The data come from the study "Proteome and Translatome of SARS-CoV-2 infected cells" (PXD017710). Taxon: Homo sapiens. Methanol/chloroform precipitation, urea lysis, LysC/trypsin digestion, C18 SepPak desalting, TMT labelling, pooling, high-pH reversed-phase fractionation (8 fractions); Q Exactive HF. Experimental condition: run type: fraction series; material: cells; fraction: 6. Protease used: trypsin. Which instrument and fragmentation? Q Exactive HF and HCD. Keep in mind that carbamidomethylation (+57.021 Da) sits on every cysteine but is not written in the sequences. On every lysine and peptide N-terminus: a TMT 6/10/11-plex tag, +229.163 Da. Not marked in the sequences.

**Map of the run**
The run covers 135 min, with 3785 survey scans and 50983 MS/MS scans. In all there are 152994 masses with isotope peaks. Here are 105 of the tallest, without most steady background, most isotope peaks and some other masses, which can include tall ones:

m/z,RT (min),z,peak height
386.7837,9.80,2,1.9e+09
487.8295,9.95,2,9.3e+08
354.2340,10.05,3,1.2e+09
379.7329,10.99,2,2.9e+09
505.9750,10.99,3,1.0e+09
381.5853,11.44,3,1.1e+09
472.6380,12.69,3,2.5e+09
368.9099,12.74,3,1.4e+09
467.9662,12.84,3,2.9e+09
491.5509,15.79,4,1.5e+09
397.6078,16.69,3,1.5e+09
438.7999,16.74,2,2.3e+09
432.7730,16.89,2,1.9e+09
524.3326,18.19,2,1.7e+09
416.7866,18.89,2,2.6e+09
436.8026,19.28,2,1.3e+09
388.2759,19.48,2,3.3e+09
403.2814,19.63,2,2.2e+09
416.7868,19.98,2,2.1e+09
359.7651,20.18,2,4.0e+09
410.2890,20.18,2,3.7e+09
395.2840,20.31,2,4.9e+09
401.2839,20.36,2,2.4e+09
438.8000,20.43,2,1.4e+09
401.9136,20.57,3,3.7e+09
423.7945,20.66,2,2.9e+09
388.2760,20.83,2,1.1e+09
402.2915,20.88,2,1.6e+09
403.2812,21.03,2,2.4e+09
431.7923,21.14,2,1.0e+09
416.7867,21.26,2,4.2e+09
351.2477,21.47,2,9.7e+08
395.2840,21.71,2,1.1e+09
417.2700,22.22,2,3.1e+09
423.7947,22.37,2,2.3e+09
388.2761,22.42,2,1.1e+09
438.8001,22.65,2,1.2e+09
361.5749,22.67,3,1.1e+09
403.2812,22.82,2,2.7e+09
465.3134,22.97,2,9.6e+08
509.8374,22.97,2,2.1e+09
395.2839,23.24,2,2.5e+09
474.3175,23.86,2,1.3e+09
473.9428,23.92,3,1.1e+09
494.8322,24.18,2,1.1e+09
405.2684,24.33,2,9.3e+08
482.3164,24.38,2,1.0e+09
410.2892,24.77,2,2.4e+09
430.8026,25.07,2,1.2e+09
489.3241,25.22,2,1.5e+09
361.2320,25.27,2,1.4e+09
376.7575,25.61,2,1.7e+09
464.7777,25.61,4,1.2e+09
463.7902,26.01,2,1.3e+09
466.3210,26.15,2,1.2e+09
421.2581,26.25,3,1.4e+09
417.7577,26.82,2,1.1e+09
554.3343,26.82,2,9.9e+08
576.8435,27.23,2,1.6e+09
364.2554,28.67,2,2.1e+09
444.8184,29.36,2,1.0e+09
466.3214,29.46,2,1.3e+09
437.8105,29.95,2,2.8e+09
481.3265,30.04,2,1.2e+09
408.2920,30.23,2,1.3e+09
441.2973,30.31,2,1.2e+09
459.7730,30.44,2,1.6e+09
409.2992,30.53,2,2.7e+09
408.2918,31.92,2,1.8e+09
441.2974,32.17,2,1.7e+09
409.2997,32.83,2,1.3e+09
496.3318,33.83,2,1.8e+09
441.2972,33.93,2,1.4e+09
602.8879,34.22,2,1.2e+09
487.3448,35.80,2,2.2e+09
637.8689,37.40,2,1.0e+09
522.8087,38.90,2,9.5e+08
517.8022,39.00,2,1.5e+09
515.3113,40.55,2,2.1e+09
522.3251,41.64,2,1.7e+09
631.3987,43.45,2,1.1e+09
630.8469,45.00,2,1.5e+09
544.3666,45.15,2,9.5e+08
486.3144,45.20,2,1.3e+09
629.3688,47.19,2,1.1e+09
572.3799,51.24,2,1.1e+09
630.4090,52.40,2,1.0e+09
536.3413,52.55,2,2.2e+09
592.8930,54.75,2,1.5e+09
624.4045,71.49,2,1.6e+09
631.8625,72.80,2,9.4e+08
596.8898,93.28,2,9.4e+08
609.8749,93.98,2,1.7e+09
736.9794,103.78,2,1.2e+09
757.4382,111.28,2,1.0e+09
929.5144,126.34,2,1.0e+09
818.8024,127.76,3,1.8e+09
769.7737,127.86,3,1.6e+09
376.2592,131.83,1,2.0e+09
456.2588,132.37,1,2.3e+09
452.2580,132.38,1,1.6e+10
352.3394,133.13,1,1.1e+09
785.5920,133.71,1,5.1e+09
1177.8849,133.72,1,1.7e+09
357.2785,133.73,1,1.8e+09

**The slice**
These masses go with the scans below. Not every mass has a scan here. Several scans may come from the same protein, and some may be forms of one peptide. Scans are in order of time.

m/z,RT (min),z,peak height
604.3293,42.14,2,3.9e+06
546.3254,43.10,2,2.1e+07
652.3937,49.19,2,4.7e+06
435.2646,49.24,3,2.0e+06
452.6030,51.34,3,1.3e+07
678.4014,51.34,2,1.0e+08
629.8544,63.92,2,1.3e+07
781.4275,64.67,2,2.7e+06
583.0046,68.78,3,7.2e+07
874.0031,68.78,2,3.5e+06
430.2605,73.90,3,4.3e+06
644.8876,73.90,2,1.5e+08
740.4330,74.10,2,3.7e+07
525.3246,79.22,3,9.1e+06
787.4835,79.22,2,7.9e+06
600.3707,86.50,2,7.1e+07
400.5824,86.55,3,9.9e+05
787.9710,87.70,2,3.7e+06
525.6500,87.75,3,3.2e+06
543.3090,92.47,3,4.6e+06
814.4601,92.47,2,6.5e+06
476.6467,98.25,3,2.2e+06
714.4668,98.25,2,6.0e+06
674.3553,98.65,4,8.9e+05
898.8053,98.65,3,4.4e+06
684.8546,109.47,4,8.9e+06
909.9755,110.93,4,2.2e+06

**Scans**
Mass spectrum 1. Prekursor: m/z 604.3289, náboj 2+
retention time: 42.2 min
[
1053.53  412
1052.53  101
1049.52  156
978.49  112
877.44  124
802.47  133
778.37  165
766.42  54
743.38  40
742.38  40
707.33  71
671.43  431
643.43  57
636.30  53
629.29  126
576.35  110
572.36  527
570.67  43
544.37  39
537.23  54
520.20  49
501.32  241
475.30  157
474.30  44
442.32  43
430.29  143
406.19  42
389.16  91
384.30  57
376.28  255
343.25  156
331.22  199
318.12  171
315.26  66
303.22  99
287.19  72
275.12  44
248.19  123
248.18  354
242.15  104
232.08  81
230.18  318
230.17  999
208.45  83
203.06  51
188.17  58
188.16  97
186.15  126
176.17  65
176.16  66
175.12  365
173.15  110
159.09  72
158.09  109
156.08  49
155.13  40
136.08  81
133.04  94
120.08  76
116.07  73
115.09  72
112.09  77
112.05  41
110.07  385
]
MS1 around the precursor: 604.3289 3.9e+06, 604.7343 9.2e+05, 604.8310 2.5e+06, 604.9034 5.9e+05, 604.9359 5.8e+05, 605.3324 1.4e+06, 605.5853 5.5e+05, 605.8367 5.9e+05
Top hit: TVAAVMACR (confidence 0.99)
From: ER membrane protein complex subunit 1 (EMC1, Q8N766)
Annotation:
112.09,immonium R-NH3
133.04,immonium C(cam)
158.09,y1-NH3
175.12,y1
230.17,tag ion
242.15,internal-VAA
303.22,a1
318.12,y2-NH3
331.22,b1
389.16,y3-NH3
406.19,y3
430.29,b2
501.32,b3
520.20,y4-NH3
537.23,y4
544.37,a4
572.36,b4
636.30,y5
643.43,a5
671.43,b5
707.33,y6
778.37,y7
802.47,b6
877.44,y8

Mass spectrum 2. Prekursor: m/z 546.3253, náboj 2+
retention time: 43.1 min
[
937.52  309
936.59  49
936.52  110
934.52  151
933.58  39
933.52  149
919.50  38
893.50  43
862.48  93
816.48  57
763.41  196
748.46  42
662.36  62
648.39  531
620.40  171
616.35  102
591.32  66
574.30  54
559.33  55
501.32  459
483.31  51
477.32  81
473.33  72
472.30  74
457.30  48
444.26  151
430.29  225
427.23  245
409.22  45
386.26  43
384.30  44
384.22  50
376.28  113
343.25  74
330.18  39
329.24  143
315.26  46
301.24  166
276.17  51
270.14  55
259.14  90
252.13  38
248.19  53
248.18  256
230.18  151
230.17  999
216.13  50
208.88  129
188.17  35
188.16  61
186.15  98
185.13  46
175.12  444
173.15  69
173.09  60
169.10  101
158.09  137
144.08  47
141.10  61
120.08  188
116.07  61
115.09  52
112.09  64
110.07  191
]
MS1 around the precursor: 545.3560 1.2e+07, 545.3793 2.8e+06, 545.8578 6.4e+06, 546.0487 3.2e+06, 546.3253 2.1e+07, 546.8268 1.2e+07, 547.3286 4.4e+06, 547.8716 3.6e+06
Top hit: VTAFPATR (confidence 0.99)
From: ER membrane protein complex subunit 1 (EMC1, Q8N766)
Annotation:
112.09,immonium R-NH3
120.08,immonium F
141.10,internal-PA-CO
158.09,y1-NH3
169.10,internal-PA
173.09,internal-TA
175.12,y1
230.17,tag ion
252.13,internal-PAT-H2O
259.14,y2-NH3
270.14,internal-PAT
276.17,y2
301.24,a1
329.24,b1
330.18,y3-NH3
427.23,y4-NH3
430.29,b2
444.26,y4
473.33,a3
483.31,b3-H2O
501.32,b3
574.30,y5-NH3
591.32,y5
620.40,a4
648.39,b4
662.36,y6
763.41,y7
816.48,b6

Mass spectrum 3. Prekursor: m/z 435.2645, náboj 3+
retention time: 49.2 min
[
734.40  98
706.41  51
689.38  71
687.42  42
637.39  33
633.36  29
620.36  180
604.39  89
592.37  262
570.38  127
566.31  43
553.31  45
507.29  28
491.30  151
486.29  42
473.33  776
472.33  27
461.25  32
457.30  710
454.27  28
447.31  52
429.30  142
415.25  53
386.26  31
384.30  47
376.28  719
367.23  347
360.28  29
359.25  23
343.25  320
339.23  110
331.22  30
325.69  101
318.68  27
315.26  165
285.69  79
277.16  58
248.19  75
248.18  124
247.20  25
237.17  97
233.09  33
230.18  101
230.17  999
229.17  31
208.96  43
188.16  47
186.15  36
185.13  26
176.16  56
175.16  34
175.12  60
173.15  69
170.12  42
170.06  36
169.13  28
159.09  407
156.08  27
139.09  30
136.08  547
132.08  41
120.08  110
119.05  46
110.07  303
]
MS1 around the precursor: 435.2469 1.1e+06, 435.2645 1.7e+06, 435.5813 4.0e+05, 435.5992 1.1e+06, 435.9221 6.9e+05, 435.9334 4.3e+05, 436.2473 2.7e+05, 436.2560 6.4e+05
Top hit: LNYNPPK (confidence 0.98)
From: Gigaxonin (GAN, Q9H2C0)
Annotation:
136.08,immonium Y
230.17,tag ion
237.17,y2²⁺
285.69,y3²⁺
315.26,a1
343.25,b1
359.25,y1-NH3
376.28,y1
429.30,a2
457.30,b2
473.33,y2
570.38,y3
592.37,a3
620.36,b3
706.41,a4
734.40,b4

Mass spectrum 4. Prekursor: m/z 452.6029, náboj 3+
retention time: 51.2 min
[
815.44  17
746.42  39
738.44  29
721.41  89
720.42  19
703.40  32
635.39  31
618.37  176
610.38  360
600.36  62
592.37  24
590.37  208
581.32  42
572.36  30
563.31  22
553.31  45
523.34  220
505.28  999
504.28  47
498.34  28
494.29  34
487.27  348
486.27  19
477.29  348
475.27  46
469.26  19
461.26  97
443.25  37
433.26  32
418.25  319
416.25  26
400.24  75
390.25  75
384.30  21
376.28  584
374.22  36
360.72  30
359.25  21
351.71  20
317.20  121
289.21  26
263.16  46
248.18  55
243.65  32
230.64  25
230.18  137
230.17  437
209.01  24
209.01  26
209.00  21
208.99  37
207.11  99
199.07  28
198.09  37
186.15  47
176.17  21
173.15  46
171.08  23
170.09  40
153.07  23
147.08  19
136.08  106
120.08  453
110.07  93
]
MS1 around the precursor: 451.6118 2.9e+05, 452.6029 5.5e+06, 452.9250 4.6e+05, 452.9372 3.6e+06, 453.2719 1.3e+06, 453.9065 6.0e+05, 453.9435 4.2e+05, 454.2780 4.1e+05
Top hit: STSIQSFK (confidence 0.99)
From: Plastin-3 (PLS3, P13797)
Annotation:
120.08,immonium F
230.17,tag ion
289.21,a1
317.20,b1
359.25,y1-NH3
360.72,y4-H2O²⁺
376.28,y1
390.25,a2
400.24,b2-H2O
418.25,b2
477.29,a3
487.27,b3-H2O
505.28,b3
523.34,y2
590.37,a4
592.37,y3-H2O
600.36,b4-H2O
610.38,y3
618.37,b4
720.42,y4-H2O
721.41,y4-NH3
738.44,y4
746.42,b5
815.44,b6-H2O

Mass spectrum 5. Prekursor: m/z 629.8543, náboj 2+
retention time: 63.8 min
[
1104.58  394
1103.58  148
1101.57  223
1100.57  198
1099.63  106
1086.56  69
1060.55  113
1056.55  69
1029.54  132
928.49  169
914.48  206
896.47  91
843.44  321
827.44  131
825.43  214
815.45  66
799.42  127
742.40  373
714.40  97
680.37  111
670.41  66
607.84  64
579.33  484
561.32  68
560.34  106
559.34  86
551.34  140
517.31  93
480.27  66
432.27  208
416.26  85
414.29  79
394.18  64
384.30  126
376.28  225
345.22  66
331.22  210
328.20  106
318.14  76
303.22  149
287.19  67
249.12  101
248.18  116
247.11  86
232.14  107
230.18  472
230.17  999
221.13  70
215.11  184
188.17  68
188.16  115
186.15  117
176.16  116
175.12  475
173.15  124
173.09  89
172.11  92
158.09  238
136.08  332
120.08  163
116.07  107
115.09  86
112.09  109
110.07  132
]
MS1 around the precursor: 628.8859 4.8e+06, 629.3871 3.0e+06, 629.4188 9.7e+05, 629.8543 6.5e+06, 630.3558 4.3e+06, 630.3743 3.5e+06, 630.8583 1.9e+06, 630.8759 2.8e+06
Top hit: TTFYTALGR (confidence 0.99)
From: Exportin-7 (XPO7, Q9UIA9)
Annotation:
112.09,immonium R-NH3
120.08,immonium F
136.08,immonium Y
158.09,y1-NH3
173.09,internal-TA
175.12,y1
215.11,y2-NH3
221.13,internal-TF-CO
230.17,tag ion
232.14,y2
249.12,internal-TF
303.22,a1
328.20,y3-NH3
331.22,b1
345.22,y3
416.26,y4
432.27,b2
517.31,y5
551.34,a3
561.32,b3-H2O
579.33,b3
680.37,y6
714.40,a4
742.40,b4
815.45,a5
825.43,b5-H2O
827.44,y7
843.44,b5
896.47,b6-H2O
914.48,b6
928.49,y8

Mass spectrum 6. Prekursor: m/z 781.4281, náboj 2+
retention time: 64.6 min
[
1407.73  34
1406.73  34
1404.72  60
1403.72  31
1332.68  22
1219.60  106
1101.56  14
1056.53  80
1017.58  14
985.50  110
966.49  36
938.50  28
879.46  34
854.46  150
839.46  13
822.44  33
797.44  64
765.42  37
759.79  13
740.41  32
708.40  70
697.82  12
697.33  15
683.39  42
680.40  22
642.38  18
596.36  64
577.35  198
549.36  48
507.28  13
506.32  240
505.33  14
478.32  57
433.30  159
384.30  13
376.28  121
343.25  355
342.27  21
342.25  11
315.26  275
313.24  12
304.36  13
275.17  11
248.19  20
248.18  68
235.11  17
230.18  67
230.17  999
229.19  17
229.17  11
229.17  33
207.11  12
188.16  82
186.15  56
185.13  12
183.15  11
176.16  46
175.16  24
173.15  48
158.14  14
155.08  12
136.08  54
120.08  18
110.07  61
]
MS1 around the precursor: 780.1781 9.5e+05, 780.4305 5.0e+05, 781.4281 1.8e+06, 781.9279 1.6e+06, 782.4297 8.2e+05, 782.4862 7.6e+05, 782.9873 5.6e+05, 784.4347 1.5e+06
Top hit: IYAMGGGSYGK (confidence 0.99)
From: Gigaxonin (GAN, Q9H2C0)
Annotation:
136.08,immonium Y
207.11,internal-YA-CO
230.17,tag ion
235.11,internal-YA
315.26,a1
343.25,b1
376.28,y1
433.30,y2
478.32,a2
506.32,b2
549.36,a3
577.35,b3
596.36,y3
680.40,a4
683.39,y4
708.40,b4
740.41,y5
765.42,b5
797.44,y6
822.44,b6
854.46,y7
879.46,b7
938.50,a8
966.49,b8
985.50,y8
1056.53,y9
1219.60,y10

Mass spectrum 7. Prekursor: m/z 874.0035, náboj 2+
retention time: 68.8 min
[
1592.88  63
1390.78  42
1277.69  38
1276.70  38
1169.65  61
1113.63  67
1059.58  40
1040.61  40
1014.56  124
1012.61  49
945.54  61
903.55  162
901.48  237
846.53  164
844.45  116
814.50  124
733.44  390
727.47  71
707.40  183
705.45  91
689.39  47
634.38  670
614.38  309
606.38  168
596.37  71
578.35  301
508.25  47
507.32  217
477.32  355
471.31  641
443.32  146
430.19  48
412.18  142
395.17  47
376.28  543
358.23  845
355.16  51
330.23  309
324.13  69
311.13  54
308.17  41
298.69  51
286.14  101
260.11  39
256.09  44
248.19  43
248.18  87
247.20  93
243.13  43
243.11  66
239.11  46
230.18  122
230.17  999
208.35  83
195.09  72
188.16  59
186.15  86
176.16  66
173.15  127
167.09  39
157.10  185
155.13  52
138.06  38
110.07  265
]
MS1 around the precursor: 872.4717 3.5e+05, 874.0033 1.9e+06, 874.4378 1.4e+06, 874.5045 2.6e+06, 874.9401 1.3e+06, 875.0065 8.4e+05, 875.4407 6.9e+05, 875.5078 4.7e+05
Top hit: QLYVLGHEAMK (confidence 0.99)
From: Ubiquitin-like modifier-activating enzyme 1 (UBA1, P22314)
Annotation:
110.07,immonium H
167.09,internal-GH-CO
195.09,internal-GH
230.17,tag ion
308.17,internal-LGH
324.13,internal-GHE
330.23,a1
358.23,b1
376.28,y1
395.17,internal-GHEA
443.32,a2
471.31,b2
507.32,y2
578.35,y3
606.38,a3
634.38,b3
689.39,y4-H2O
705.45,a4
707.40,y4
733.44,b4
844.45,y5
846.53,b5
901.48,y6
903.55,b6
1012.61,a7
1014.56,y7
1040.61,b7
1113.63,y8
1169.65,b8
1276.70,y9
1277.69,y9 13C

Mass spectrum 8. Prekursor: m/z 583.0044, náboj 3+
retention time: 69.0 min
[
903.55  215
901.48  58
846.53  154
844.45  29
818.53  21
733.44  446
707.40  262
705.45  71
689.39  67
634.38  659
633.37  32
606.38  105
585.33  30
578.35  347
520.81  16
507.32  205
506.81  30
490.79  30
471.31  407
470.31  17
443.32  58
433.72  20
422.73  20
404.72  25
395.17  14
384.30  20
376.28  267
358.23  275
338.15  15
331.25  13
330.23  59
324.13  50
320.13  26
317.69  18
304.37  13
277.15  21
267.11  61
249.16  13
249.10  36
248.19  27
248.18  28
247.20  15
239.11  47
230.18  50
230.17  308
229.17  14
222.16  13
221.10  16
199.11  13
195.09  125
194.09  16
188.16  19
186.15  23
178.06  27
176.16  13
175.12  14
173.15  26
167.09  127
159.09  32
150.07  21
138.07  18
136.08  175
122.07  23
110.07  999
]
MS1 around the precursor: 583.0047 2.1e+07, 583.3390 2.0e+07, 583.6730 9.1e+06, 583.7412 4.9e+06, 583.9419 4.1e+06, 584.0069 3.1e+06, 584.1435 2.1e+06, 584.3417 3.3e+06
The same neutral mass as scan 7, in a different charge state and at about the same time. Shared peaks include scan 7's b5, b6, y1, y2, y3, y4, y5 and y6.
Top hit: QLYVLGHEAMK (confidence 0.99)
From: Ubiquitin-like modifier-activating enzyme 1 (UBA1, P22314)
Annotation:
110.07,immonium H
136.08,immonium Y
167.09,internal-GH-CO
195.09,internal-GH
230.17,tag ion
239.11,internal-HE-CO
249.10,internal-HE-H2O
249.16,internal-LY-CO
267.11,internal-HE
277.15,internal-LY
320.13,internal-HEA-H2O
324.13,internal-GHE
330.23,a1
338.15,internal-HEA
358.23,b1
376.28,y1
395.17,internal-GHEA
422.73,y5²⁺
443.32,a2
471.31,b2
507.32,y2
520.81,b7²⁺
578.35,y3
585.33,b8²⁺
606.38,a3
634.38,b3
689.39,y4-H2O
705.45,a4
707.40,y4
733.44,b4
818.53,a5
844.45,y5
846.53,b5
901.48,y6
903.55,b6

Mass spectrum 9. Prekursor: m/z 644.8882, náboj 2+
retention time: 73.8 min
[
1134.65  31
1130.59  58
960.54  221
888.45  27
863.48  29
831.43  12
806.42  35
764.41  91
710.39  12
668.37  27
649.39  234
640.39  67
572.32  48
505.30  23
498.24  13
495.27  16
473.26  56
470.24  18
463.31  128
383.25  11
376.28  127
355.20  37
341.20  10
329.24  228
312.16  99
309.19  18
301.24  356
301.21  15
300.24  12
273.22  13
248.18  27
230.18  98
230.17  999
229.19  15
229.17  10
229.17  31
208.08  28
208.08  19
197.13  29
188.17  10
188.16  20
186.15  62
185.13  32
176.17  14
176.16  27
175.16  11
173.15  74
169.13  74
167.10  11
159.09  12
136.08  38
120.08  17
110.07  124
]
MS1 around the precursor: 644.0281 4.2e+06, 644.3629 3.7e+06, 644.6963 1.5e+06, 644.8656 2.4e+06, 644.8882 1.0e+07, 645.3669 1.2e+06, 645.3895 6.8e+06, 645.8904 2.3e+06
Top hit: VPVDWSK (confidence 0.99)
From: Plastin-3 (PLS3, P13797)
Annotation:
159.09,immonium W
230.17,tag ion
301.24,a1
312.16,internal-PVD
329.24,b1
376.28,y1
463.31,y2
498.24,internal-PVDW
640.39,b4
649.39,y3
764.41,y4
863.48,y5
960.54,y6

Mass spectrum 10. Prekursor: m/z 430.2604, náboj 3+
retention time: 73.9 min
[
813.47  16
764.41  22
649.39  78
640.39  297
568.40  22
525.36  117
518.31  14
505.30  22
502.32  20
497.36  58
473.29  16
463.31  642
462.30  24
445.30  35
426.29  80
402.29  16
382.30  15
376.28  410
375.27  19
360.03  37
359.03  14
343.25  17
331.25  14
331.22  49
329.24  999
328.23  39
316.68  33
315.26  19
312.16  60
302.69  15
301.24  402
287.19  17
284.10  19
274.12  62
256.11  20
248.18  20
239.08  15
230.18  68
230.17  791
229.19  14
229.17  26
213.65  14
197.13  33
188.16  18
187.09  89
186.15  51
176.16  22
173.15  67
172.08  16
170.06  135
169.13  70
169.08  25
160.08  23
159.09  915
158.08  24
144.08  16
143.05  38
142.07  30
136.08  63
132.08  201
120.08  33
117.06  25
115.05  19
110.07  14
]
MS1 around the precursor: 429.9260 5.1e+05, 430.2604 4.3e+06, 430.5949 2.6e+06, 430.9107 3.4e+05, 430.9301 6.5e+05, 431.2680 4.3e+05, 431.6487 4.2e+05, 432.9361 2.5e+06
The same neutral mass as scan 9, at another charge and at about the same time. Shared peaks include that scan's b1, b4, y1, y2, y3 and y4.
Top hit: VPVDWSK (confidence 0.99)
From: Plastin-3 (PLS3, P13797)
Annotation:
159.09,immonium W
169.13,internal-PV-CO
197.13,internal-PV
230.17,tag ion
256.11,internal-WS-H2O
274.12,internal-WS
301.24,a1
312.16,internal-PVD
316.68,y3-NH3²⁺
329.24,b1
376.28,y1
426.29,b2
445.30,y2-H2O
463.31,y2
497.36,a3
525.36,b3
640.39,b4
649.39,y3
764.41,y4

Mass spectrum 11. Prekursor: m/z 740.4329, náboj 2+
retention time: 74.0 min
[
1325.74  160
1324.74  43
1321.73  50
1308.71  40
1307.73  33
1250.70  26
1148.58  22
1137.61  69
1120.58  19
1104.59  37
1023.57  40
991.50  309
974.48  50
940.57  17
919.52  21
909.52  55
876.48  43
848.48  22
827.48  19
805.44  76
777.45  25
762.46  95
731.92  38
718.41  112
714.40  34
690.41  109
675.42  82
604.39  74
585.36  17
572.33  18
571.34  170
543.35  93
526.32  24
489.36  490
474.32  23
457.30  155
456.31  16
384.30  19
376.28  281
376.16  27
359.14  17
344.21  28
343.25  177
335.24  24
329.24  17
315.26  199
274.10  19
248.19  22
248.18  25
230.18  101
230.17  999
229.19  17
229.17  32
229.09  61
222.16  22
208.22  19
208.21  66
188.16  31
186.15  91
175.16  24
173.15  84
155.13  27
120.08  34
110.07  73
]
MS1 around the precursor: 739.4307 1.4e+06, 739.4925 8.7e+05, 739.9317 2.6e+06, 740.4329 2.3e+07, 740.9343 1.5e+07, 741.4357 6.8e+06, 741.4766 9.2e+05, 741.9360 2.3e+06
Top hit: INNFSADIK (confidence 0.99)
From: Plastin-3 (PLS3, P13797)
Annotation:
120.08,immonium F
229.09,internal-NN
230.17,tag ion
274.10,internal-SAD
315.26,a1
343.25,b1
376.16,internal-NNF
376.28,y1
457.30,b2
489.36,y2
543.35,a3
571.34,b3
604.39,y3
675.42,y4
690.41,a4
718.41,b4
731.92,precursor-NH3²⁺
762.46,y5
777.45,a5
805.44,b5
848.48,a6
876.48,b6
909.52,y6
974.48,b7-NH3
991.50,b7
1023.57,y7
1104.59,b8
1120.58,y8-NH3
1137.61,y8

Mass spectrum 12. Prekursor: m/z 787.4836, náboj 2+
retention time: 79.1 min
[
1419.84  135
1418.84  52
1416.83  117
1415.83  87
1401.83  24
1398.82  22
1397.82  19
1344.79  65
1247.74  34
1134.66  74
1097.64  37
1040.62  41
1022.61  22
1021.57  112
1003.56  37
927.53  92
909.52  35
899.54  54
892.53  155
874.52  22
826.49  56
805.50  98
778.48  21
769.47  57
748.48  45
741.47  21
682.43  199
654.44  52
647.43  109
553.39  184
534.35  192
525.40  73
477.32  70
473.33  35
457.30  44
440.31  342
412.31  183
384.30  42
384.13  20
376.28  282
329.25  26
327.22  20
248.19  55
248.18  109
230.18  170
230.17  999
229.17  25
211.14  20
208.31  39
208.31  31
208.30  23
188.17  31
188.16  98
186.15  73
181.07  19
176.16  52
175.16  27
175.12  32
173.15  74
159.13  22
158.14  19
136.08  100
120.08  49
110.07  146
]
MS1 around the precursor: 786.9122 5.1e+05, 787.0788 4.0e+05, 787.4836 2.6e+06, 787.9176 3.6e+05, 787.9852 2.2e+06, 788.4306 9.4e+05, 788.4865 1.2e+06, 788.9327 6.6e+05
Top hit: PLLESGTLGTK (confidence 0.99)
From: Ubiquitin-like modifier-activating enzyme 1 (UBA1, P22314)
Annotation:
230.17,tag ion
327.22,b1
376.28,y1
412.31,a2
440.31,b2
477.32,y2
525.40,a3
534.35,y3
553.39,b3
647.43,y4
654.44,a4
682.43,b4
741.47,a5
748.48,y5
769.47,b5
778.48,precursor-H2O²⁺
805.50,y6
826.49,b6
874.52,y7-H2O
892.53,y7
899.54,a7
909.52,b7-H2O
927.53,b7
1003.56,y8-H2O
1021.57,y8
1022.61,b8-H2O
1040.62,b8
1097.64,b9
1134.66,y9
1247.74,y10

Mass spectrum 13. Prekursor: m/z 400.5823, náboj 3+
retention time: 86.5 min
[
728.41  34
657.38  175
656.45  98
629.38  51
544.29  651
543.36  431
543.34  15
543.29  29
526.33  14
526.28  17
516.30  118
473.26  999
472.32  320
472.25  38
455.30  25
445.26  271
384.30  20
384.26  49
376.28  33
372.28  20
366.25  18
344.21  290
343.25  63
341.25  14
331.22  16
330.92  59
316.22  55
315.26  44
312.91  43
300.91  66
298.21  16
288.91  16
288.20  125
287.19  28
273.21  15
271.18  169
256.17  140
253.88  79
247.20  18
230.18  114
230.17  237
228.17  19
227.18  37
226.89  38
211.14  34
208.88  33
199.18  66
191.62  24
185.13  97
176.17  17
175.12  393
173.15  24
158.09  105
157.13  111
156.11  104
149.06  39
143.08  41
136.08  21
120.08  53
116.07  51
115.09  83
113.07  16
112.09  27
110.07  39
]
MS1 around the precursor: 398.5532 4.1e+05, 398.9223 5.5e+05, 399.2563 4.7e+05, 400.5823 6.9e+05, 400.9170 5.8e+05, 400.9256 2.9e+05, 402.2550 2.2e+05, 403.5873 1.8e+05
Top hit: NEALAALLR (confidence 0.99)
From: Plastin-3 (PLS3, P13797)
Annotation:
112.09,immonium R-NH3
115.09,internal-AA-CO
143.08,internal-AA
157.13,internal-AL-CO
158.09,y1-NH3
175.12,y1
185.13,internal-AL
199.18,internal-LL-CO
227.18,internal-LL
230.17,tag ion
256.17,internal-ALA
271.18,y2-NH3
288.20,y2
298.21,internal-ALL
316.22,a1
344.21,b1
384.26,y3-NH3
445.26,a2
455.30,y4-NH3
472.32,y4
473.26,b2
516.30,a3
526.28,b3-H2O
526.33,y5-NH3
543.36,y5
544.29,b3
629.38,a4
656.45,y6
657.38,b4
728.41,b5

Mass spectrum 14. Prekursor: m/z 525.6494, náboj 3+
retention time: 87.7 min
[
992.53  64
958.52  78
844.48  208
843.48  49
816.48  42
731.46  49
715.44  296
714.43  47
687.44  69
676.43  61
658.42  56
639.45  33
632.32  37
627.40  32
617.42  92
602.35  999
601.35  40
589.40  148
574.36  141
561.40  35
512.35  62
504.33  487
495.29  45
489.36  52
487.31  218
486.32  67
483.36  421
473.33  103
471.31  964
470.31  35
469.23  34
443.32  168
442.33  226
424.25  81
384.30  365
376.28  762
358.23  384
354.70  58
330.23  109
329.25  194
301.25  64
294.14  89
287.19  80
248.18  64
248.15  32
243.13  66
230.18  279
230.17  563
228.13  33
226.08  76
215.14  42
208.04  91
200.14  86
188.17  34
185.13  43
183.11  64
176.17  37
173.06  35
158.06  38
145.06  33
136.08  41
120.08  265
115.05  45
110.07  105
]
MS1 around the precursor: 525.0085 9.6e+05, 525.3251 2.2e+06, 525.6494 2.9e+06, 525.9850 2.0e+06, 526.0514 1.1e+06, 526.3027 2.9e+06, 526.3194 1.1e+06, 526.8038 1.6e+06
Top hit: GALMLENLQK (confidence 0.99)
From: Apoptotic chromatin condensation inducer in the nucleus (ACIN1, Q9UKV3)
Annotation:
185.13,internal-AL
200.14,internal-NL-CO
215.14,internal-LE-CO
228.13,internal-NL
230.17,tag ion
243.13,internal-LE
287.19,b1
330.23,a2
358.23,b2
376.28,y1
443.32,a3
471.31,b3
486.32,y2-H2O
487.31,y2-NH3
504.33,y2
574.36,a4
602.35,b4
617.42,y3
687.44,a5
714.43,y4-NH3
715.44,b5
731.46,y4
816.48,a6
843.48,y5-NH3
844.48,b6
958.52,b7

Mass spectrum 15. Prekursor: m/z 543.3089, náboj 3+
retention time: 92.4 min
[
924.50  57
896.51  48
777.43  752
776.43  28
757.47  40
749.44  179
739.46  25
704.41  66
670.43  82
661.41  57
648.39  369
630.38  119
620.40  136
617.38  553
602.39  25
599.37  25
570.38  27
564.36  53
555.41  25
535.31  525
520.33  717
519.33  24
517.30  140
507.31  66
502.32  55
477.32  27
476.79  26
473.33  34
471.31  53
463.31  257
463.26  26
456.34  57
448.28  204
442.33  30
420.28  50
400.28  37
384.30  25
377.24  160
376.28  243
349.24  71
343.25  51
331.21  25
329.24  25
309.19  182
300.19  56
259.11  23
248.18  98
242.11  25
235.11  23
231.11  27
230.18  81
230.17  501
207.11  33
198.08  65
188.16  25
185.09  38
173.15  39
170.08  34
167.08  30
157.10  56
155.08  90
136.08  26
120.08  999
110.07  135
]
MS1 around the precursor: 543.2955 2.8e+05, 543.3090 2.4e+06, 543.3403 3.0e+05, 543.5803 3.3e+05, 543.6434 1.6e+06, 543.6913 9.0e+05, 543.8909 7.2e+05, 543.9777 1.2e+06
Top hit: FASLEFSPGSK (confidence 0.99)
From: ER membrane protein complex subunit 1 (EMC1, Q8N766)
Annotation:
120.08,immonium F
155.08,internal-PG
157.10,internal-SP-CO
167.08,internal-SP-H2O
185.09,internal-SP
207.11,internal-FS-CO
230.17,tag ion
235.11,internal-FS
242.11,internal-SPG
300.19,y4-H2O²⁺
309.19,y4²⁺
349.24,a1
376.28,y1
377.24,b1
420.28,a2
448.28,b2
463.31,y2
502.32,y3-H2O
507.31,a3
517.30,b3-H2O
520.33,y3
535.31,b3
599.37,y4-H2O
617.38,y4
620.40,a4
630.38,b4-H2O
648.39,b4
704.41,y5
749.44,a5
777.43,b5
896.51,a6
924.50,b6

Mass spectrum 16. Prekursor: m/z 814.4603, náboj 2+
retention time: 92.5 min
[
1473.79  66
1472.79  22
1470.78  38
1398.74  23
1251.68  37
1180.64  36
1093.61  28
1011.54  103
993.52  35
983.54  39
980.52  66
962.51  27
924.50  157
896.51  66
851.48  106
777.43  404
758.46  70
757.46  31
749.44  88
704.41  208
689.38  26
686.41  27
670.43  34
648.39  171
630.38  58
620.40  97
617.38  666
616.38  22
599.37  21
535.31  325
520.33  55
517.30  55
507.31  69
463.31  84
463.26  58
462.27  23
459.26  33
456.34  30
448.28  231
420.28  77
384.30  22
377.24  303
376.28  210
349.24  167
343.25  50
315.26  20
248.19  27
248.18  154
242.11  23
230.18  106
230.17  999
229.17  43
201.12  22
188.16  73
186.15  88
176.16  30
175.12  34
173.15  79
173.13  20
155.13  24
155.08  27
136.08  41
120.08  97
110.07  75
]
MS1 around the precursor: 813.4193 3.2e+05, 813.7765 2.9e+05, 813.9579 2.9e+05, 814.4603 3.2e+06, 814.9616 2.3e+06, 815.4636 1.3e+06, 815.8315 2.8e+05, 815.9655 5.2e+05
The same neutral mass as scan 15, in a different charge state and at about the same time. The peaks in common include that scan's b4, b5, b6, y1, y2, y3, y4 and y5.
Top hit: FASLEFSPGSK (confidence 0.99)
From: ER membrane protein complex subunit 1 (EMC1, Q8N766)
Annotation:
120.08,immonium F
155.08,internal-PG
173.13,internal-SL-CO
201.12,internal-SL
230.17,tag ion
242.11,internal-SPG
349.24,a1
376.28,y1
377.24,b1
420.28,a2
448.28,b2
463.31,y2
507.31,a3
517.30,b3-H2O
520.33,y3
535.31,b3
599.37,y4-H2O
617.38,y4
620.40,a4
630.38,b4-H2O
648.39,b4
686.41,y5-H2O
704.41,y5
749.44,a5
777.43,b5
851.48,y6
896.51,a6
924.50,b6
962.51,y7-H2O
980.52,y7
983.54,a7
993.52,b7-H2O
1011.54,b7
1093.61,y8
1180.64,y9
1251.68,y10

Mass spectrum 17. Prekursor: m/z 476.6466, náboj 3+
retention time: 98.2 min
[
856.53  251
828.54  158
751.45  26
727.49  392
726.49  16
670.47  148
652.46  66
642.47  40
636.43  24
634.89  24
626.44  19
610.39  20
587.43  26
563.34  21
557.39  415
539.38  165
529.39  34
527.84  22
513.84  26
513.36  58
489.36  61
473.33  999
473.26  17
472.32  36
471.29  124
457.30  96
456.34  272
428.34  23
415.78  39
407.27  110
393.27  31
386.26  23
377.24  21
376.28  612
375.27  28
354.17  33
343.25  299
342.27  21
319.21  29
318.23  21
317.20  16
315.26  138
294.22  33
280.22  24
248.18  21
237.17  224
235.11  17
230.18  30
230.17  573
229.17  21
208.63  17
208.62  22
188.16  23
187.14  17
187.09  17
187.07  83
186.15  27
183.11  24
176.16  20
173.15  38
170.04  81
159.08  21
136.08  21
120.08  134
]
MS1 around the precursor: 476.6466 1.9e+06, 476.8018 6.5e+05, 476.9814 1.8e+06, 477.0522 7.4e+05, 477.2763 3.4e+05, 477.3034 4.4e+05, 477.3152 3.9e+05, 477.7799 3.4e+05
Top hit: ILTLGEVPK (confidence 0.99)
From: Exportin-7 (XPO7, Q9UIA9)
Annotation:
159.08,internal-GE-CO
187.07,internal-GE
230.17,tag ion
237.17,y2²⁺
315.26,a1
343.25,b1
376.28,y1
428.34,a2
456.34,b2
473.33,y2
529.39,a3
539.38,b3-H2O
557.39,b3
642.47,a4
652.46,b4-H2O
670.47,b4
727.49,b5
828.54,a6
856.53,b6

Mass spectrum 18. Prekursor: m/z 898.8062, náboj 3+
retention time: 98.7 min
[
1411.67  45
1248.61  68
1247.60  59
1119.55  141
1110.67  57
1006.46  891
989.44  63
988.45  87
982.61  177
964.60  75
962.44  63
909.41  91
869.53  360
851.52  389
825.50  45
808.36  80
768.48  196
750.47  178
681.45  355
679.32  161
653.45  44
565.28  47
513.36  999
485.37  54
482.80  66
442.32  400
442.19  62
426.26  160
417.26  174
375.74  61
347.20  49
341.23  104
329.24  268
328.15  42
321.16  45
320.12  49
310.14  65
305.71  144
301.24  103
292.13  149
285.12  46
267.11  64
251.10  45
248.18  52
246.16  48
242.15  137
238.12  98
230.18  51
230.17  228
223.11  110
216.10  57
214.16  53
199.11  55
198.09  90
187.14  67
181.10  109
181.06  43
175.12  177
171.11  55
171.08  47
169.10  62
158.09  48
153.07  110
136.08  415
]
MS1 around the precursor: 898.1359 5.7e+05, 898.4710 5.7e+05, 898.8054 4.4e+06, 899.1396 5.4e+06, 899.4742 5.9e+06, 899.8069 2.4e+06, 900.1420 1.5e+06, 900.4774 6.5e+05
Top hit: VLAPASTLQSSYQIPTENSMTAR (confidence 0.99)
From: Desmoglein-2 (DSG2, Q14126)
Annotation:
136.08,immonium Y
158.09,y1-NH3
169.10,internal-AP
171.11,internal-PT-CO
175.12,y1
181.10,internal-PT-H2O
198.09,internal-QS-H2O
199.11,internal-PT
214.16,internal-LQ-CO
216.10,internal-QS
223.11,internal-SY-CO
230.17,tag ion
242.15,internal-LQ
246.16,y2
251.10,internal-SY
292.13,internal-YQ
301.24,a1
310.14,internal-PTE-H2O
328.15,internal-PTE
329.24,b1
347.20,y3
442.19,internal-PTEN
442.32,b2
485.37,a3
513.36,b3
565.28,y5
653.45,a5
679.32,y6
681.45,b5
750.47,b6-H2O
768.48,b6
808.36,y7
851.52,b7-H2O
869.53,b7
909.41,y8
964.60,b8-H2O
982.61,b8
988.45,y9-H2O
989.44,y9-NH3
1006.46,y9
1110.67,b9
1119.55,y10
1247.60,y11
1248.61,y11 13C

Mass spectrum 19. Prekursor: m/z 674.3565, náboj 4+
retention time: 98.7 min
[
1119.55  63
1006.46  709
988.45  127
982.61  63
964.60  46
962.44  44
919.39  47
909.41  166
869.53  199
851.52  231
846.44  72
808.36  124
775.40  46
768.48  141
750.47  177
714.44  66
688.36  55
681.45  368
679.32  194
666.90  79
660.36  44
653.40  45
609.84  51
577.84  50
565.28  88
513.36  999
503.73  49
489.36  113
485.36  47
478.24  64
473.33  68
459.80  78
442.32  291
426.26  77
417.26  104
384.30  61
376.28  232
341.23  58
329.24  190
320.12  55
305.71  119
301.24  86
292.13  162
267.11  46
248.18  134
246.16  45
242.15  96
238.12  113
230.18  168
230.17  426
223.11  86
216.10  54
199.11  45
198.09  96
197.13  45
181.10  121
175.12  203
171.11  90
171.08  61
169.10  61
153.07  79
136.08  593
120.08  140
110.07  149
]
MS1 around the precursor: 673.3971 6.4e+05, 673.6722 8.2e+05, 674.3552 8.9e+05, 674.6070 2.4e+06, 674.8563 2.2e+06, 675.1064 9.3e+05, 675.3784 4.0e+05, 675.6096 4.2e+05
Same neutral mass as scan 18, at another charge and at about the same time. Shared peaks include that scan's y1, y2, y5, y6, y7, y8, y9 and y10.
Top hit: VLAPASTLQSSYQIPTENSMTAR (confidence 0.99)
From: Desmoglein-2 (DSG2, Q14126)
Annotation:
136.08,immonium Y
169.10,internal-AP
171.11,internal-PT-CO
175.12,y1
181.10,internal-PT-H2O
198.09,internal-QS-H2O
199.11,internal-PT
216.10,internal-QS
230.17,tag ion
242.15,internal-LQ
246.16,y2
292.13,internal-YQ
301.24,a1
329.24,b1
442.32,b2
478.24,y4
485.36,a3
503.73,y9²⁺
513.36,b3
565.28,y5
679.32,y6
681.45,b5
750.47,b6-H2O
768.48,b6
808.36,y7
851.52,b7-H2O
869.53,b7
909.41,y8
964.60,b8-H2O
982.61,b8
988.45,y9-H2O
1006.46,y9
1119.55,y10

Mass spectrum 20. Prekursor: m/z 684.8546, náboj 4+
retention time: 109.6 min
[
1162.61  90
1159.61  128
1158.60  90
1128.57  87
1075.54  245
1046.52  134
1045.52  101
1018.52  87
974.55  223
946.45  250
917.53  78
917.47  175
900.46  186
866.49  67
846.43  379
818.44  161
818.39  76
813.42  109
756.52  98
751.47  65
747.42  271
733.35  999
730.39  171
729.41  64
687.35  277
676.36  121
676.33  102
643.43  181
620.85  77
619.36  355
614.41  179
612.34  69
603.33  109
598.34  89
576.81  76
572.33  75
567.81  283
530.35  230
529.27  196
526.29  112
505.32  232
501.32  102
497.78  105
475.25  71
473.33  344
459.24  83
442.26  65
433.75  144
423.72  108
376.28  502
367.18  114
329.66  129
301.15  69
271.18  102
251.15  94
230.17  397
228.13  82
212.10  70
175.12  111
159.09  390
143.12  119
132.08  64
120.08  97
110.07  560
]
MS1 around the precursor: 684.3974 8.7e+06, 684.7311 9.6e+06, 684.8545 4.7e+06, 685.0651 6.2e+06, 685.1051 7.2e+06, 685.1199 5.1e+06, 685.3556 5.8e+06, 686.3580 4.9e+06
Top hit: AVTLHDQGTAQWADLSSQFYLR (confidence 0.99)
From: Ubiquitin-like modifier-activating enzyme 1 (UBA1, P22314)
Annotation:
110.07,immonium H
120.08,immonium F
159.09,immonium W
175.12,y1
230.17,tag ion
271.18,y2-NH3
301.15,internal-TAQ
433.75,b6²⁺
473.33,a3
497.78,b7²⁺
501.32,b3
526.29,b8²⁺
567.81,b9-H2O²⁺
576.81,b9²⁺
598.34,y4
603.33,b10-H2O²⁺
612.34,b10²⁺
614.41,b4
676.36,b11²⁺
751.47,b5
813.42,y6
866.49,b6
900.46,y7
1128.57,y9

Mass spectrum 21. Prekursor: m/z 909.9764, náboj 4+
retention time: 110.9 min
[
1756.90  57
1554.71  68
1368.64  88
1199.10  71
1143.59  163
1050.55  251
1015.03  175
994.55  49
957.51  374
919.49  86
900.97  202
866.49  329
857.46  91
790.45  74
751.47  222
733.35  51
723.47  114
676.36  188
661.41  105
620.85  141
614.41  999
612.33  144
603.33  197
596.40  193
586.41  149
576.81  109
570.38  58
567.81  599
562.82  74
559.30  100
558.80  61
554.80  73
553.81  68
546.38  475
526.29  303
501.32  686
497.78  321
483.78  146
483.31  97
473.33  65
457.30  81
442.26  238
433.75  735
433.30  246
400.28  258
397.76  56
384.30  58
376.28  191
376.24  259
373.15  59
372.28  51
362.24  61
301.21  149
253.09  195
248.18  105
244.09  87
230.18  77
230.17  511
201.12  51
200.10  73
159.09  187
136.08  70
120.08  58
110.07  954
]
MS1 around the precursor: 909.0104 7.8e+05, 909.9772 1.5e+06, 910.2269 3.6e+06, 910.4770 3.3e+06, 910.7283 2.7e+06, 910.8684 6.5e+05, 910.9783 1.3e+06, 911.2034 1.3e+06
Compared with scan 20, this peptide measures about 900.49 Da heavier. The peaks in common include that scan's b5, b6, b6²⁺, b7²⁺, b8²⁺, b9²⁺, b10²⁺ and b11²⁺.
Top hit: AVTLHDQGTAQWADLSSQFYLREEDIGK (confidence 0.99)
From: Ubiquitin-like modifier-activating enzyme 1 (UBA1, P22314)
Annotation:
110.07,immonium H
120.08,immonium F
136.08,immonium Y
159.09,immonium W
200.10,internal-AQ
201.12,internal-VT
230.17,tag ion
244.09,internal-DQ
253.09,internal-HD
301.21,b1
372.28,a2
373.15,internal-WAD
376.24,b5²⁺
376.28,y1
400.28,b2
433.30,y2
433.75,b6²⁺
473.33,a3
483.31,b3-H2O
497.78,b7²⁺
501.32,b3
526.29,b8²⁺
546.38,y3
567.81,b9-H2O²⁺
576.81,b9²⁺
586.41,a4
596.40,b4-H2O
603.33,b10-H2O²⁺
612.33,b10²⁺
614.41,b4
661.41,y4
676.36,b11²⁺
723.47,a5
751.47,b5
790.45,y5
857.46,y12²⁺
866.49,b6
900.97,y13²⁺
919.49,y6
957.51,y14²⁺
994.55,b7
1015.03,y15²⁺
1050.55,y16²⁺
1199.10,y18-NH3²⁺

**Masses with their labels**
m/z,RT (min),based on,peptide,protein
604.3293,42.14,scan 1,TVAAVMACR,EMC1
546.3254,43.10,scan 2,VTAFPATR,EMC1
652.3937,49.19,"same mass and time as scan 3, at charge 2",LNYNPPK,GAN
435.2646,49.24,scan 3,LNYNPPK,GAN
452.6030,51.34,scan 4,STSIQSFK,PLS3
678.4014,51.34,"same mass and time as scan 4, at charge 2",STSIQSFK,PLS3
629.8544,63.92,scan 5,TTFYTALGR,XPO7
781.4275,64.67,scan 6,IYAMGGGSYGK,GAN
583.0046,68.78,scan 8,QLYVLGHEAMK,UBA1
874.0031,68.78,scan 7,QLYVLGHEAMK,UBA1
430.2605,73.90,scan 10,VPVDWSK,PLS3
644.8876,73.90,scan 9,VPVDWSK,PLS3
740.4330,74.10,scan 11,INNFSADIK,PLS3
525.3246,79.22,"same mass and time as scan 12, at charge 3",PLLESGTLGTK,UBA1
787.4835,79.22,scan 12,PLLESGTLGTK,UBA1
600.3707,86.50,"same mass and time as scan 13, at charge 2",NEALAALLR,PLS3
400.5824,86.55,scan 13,NEALAALLR,PLS3
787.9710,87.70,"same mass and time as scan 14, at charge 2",GALMLENLQK,ACIN1
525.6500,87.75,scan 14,GALMLENLQK,ACIN1
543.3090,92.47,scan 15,FASLEFSPGSK,EMC1
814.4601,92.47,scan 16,FASLEFSPGSK,EMC1
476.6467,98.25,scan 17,ILTLGEVPK,XPO7
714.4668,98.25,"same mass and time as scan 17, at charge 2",ILTLGEVPK,XPO7
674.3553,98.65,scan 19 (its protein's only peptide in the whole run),VLAPASTLQSSYQIPTENSMTAR,DSG2 (rests on one peptide)
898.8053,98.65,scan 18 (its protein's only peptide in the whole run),VLAPASTLQSSYQIPTENSMTAR,DSG2 (rests on one peptide)
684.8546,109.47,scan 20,AVTLHDQGTAQWADLSSQFYLR,UBA1
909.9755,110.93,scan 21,AVTLHDQGTAQWADLSSQFYLREEDIGK,UBA1

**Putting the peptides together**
- Scans 1, 2, 15 and 16: 3 peptides of ER membrane protein complex subunit 1 (EMC1, Q8N766). These scans cover residues 42-52, 331-339 and 649-656 of its 993 residues.
- Scans 3 and 6: 2 peptides of Gigaxonin (GAN, Q9H2C0). These scans cover residues 59-65 and 423-433 of its 597 residues.
- Scans 4, 9, 10, 11 and 13: 4 peptides of Plastin-3 (PLS3, P13797). These scans cover residues 248-256, 289-297, 438-444 and 538-545 of its 630 residues.
- Scans 5 and 17: 2 peptides of Exportin-7 (XPO7, Q9UIA9). These scans cover residues 666-674 and 813-821 of its 1087 residues.
- Scans 7, 8, 12, 20 and 21: 4 peptides of Ubiquitin-like modifier-activating enzyme 1 (UBA1, P22314). These scans cover residues 58-68, 98-125 and 594-604 of its 1058 residues.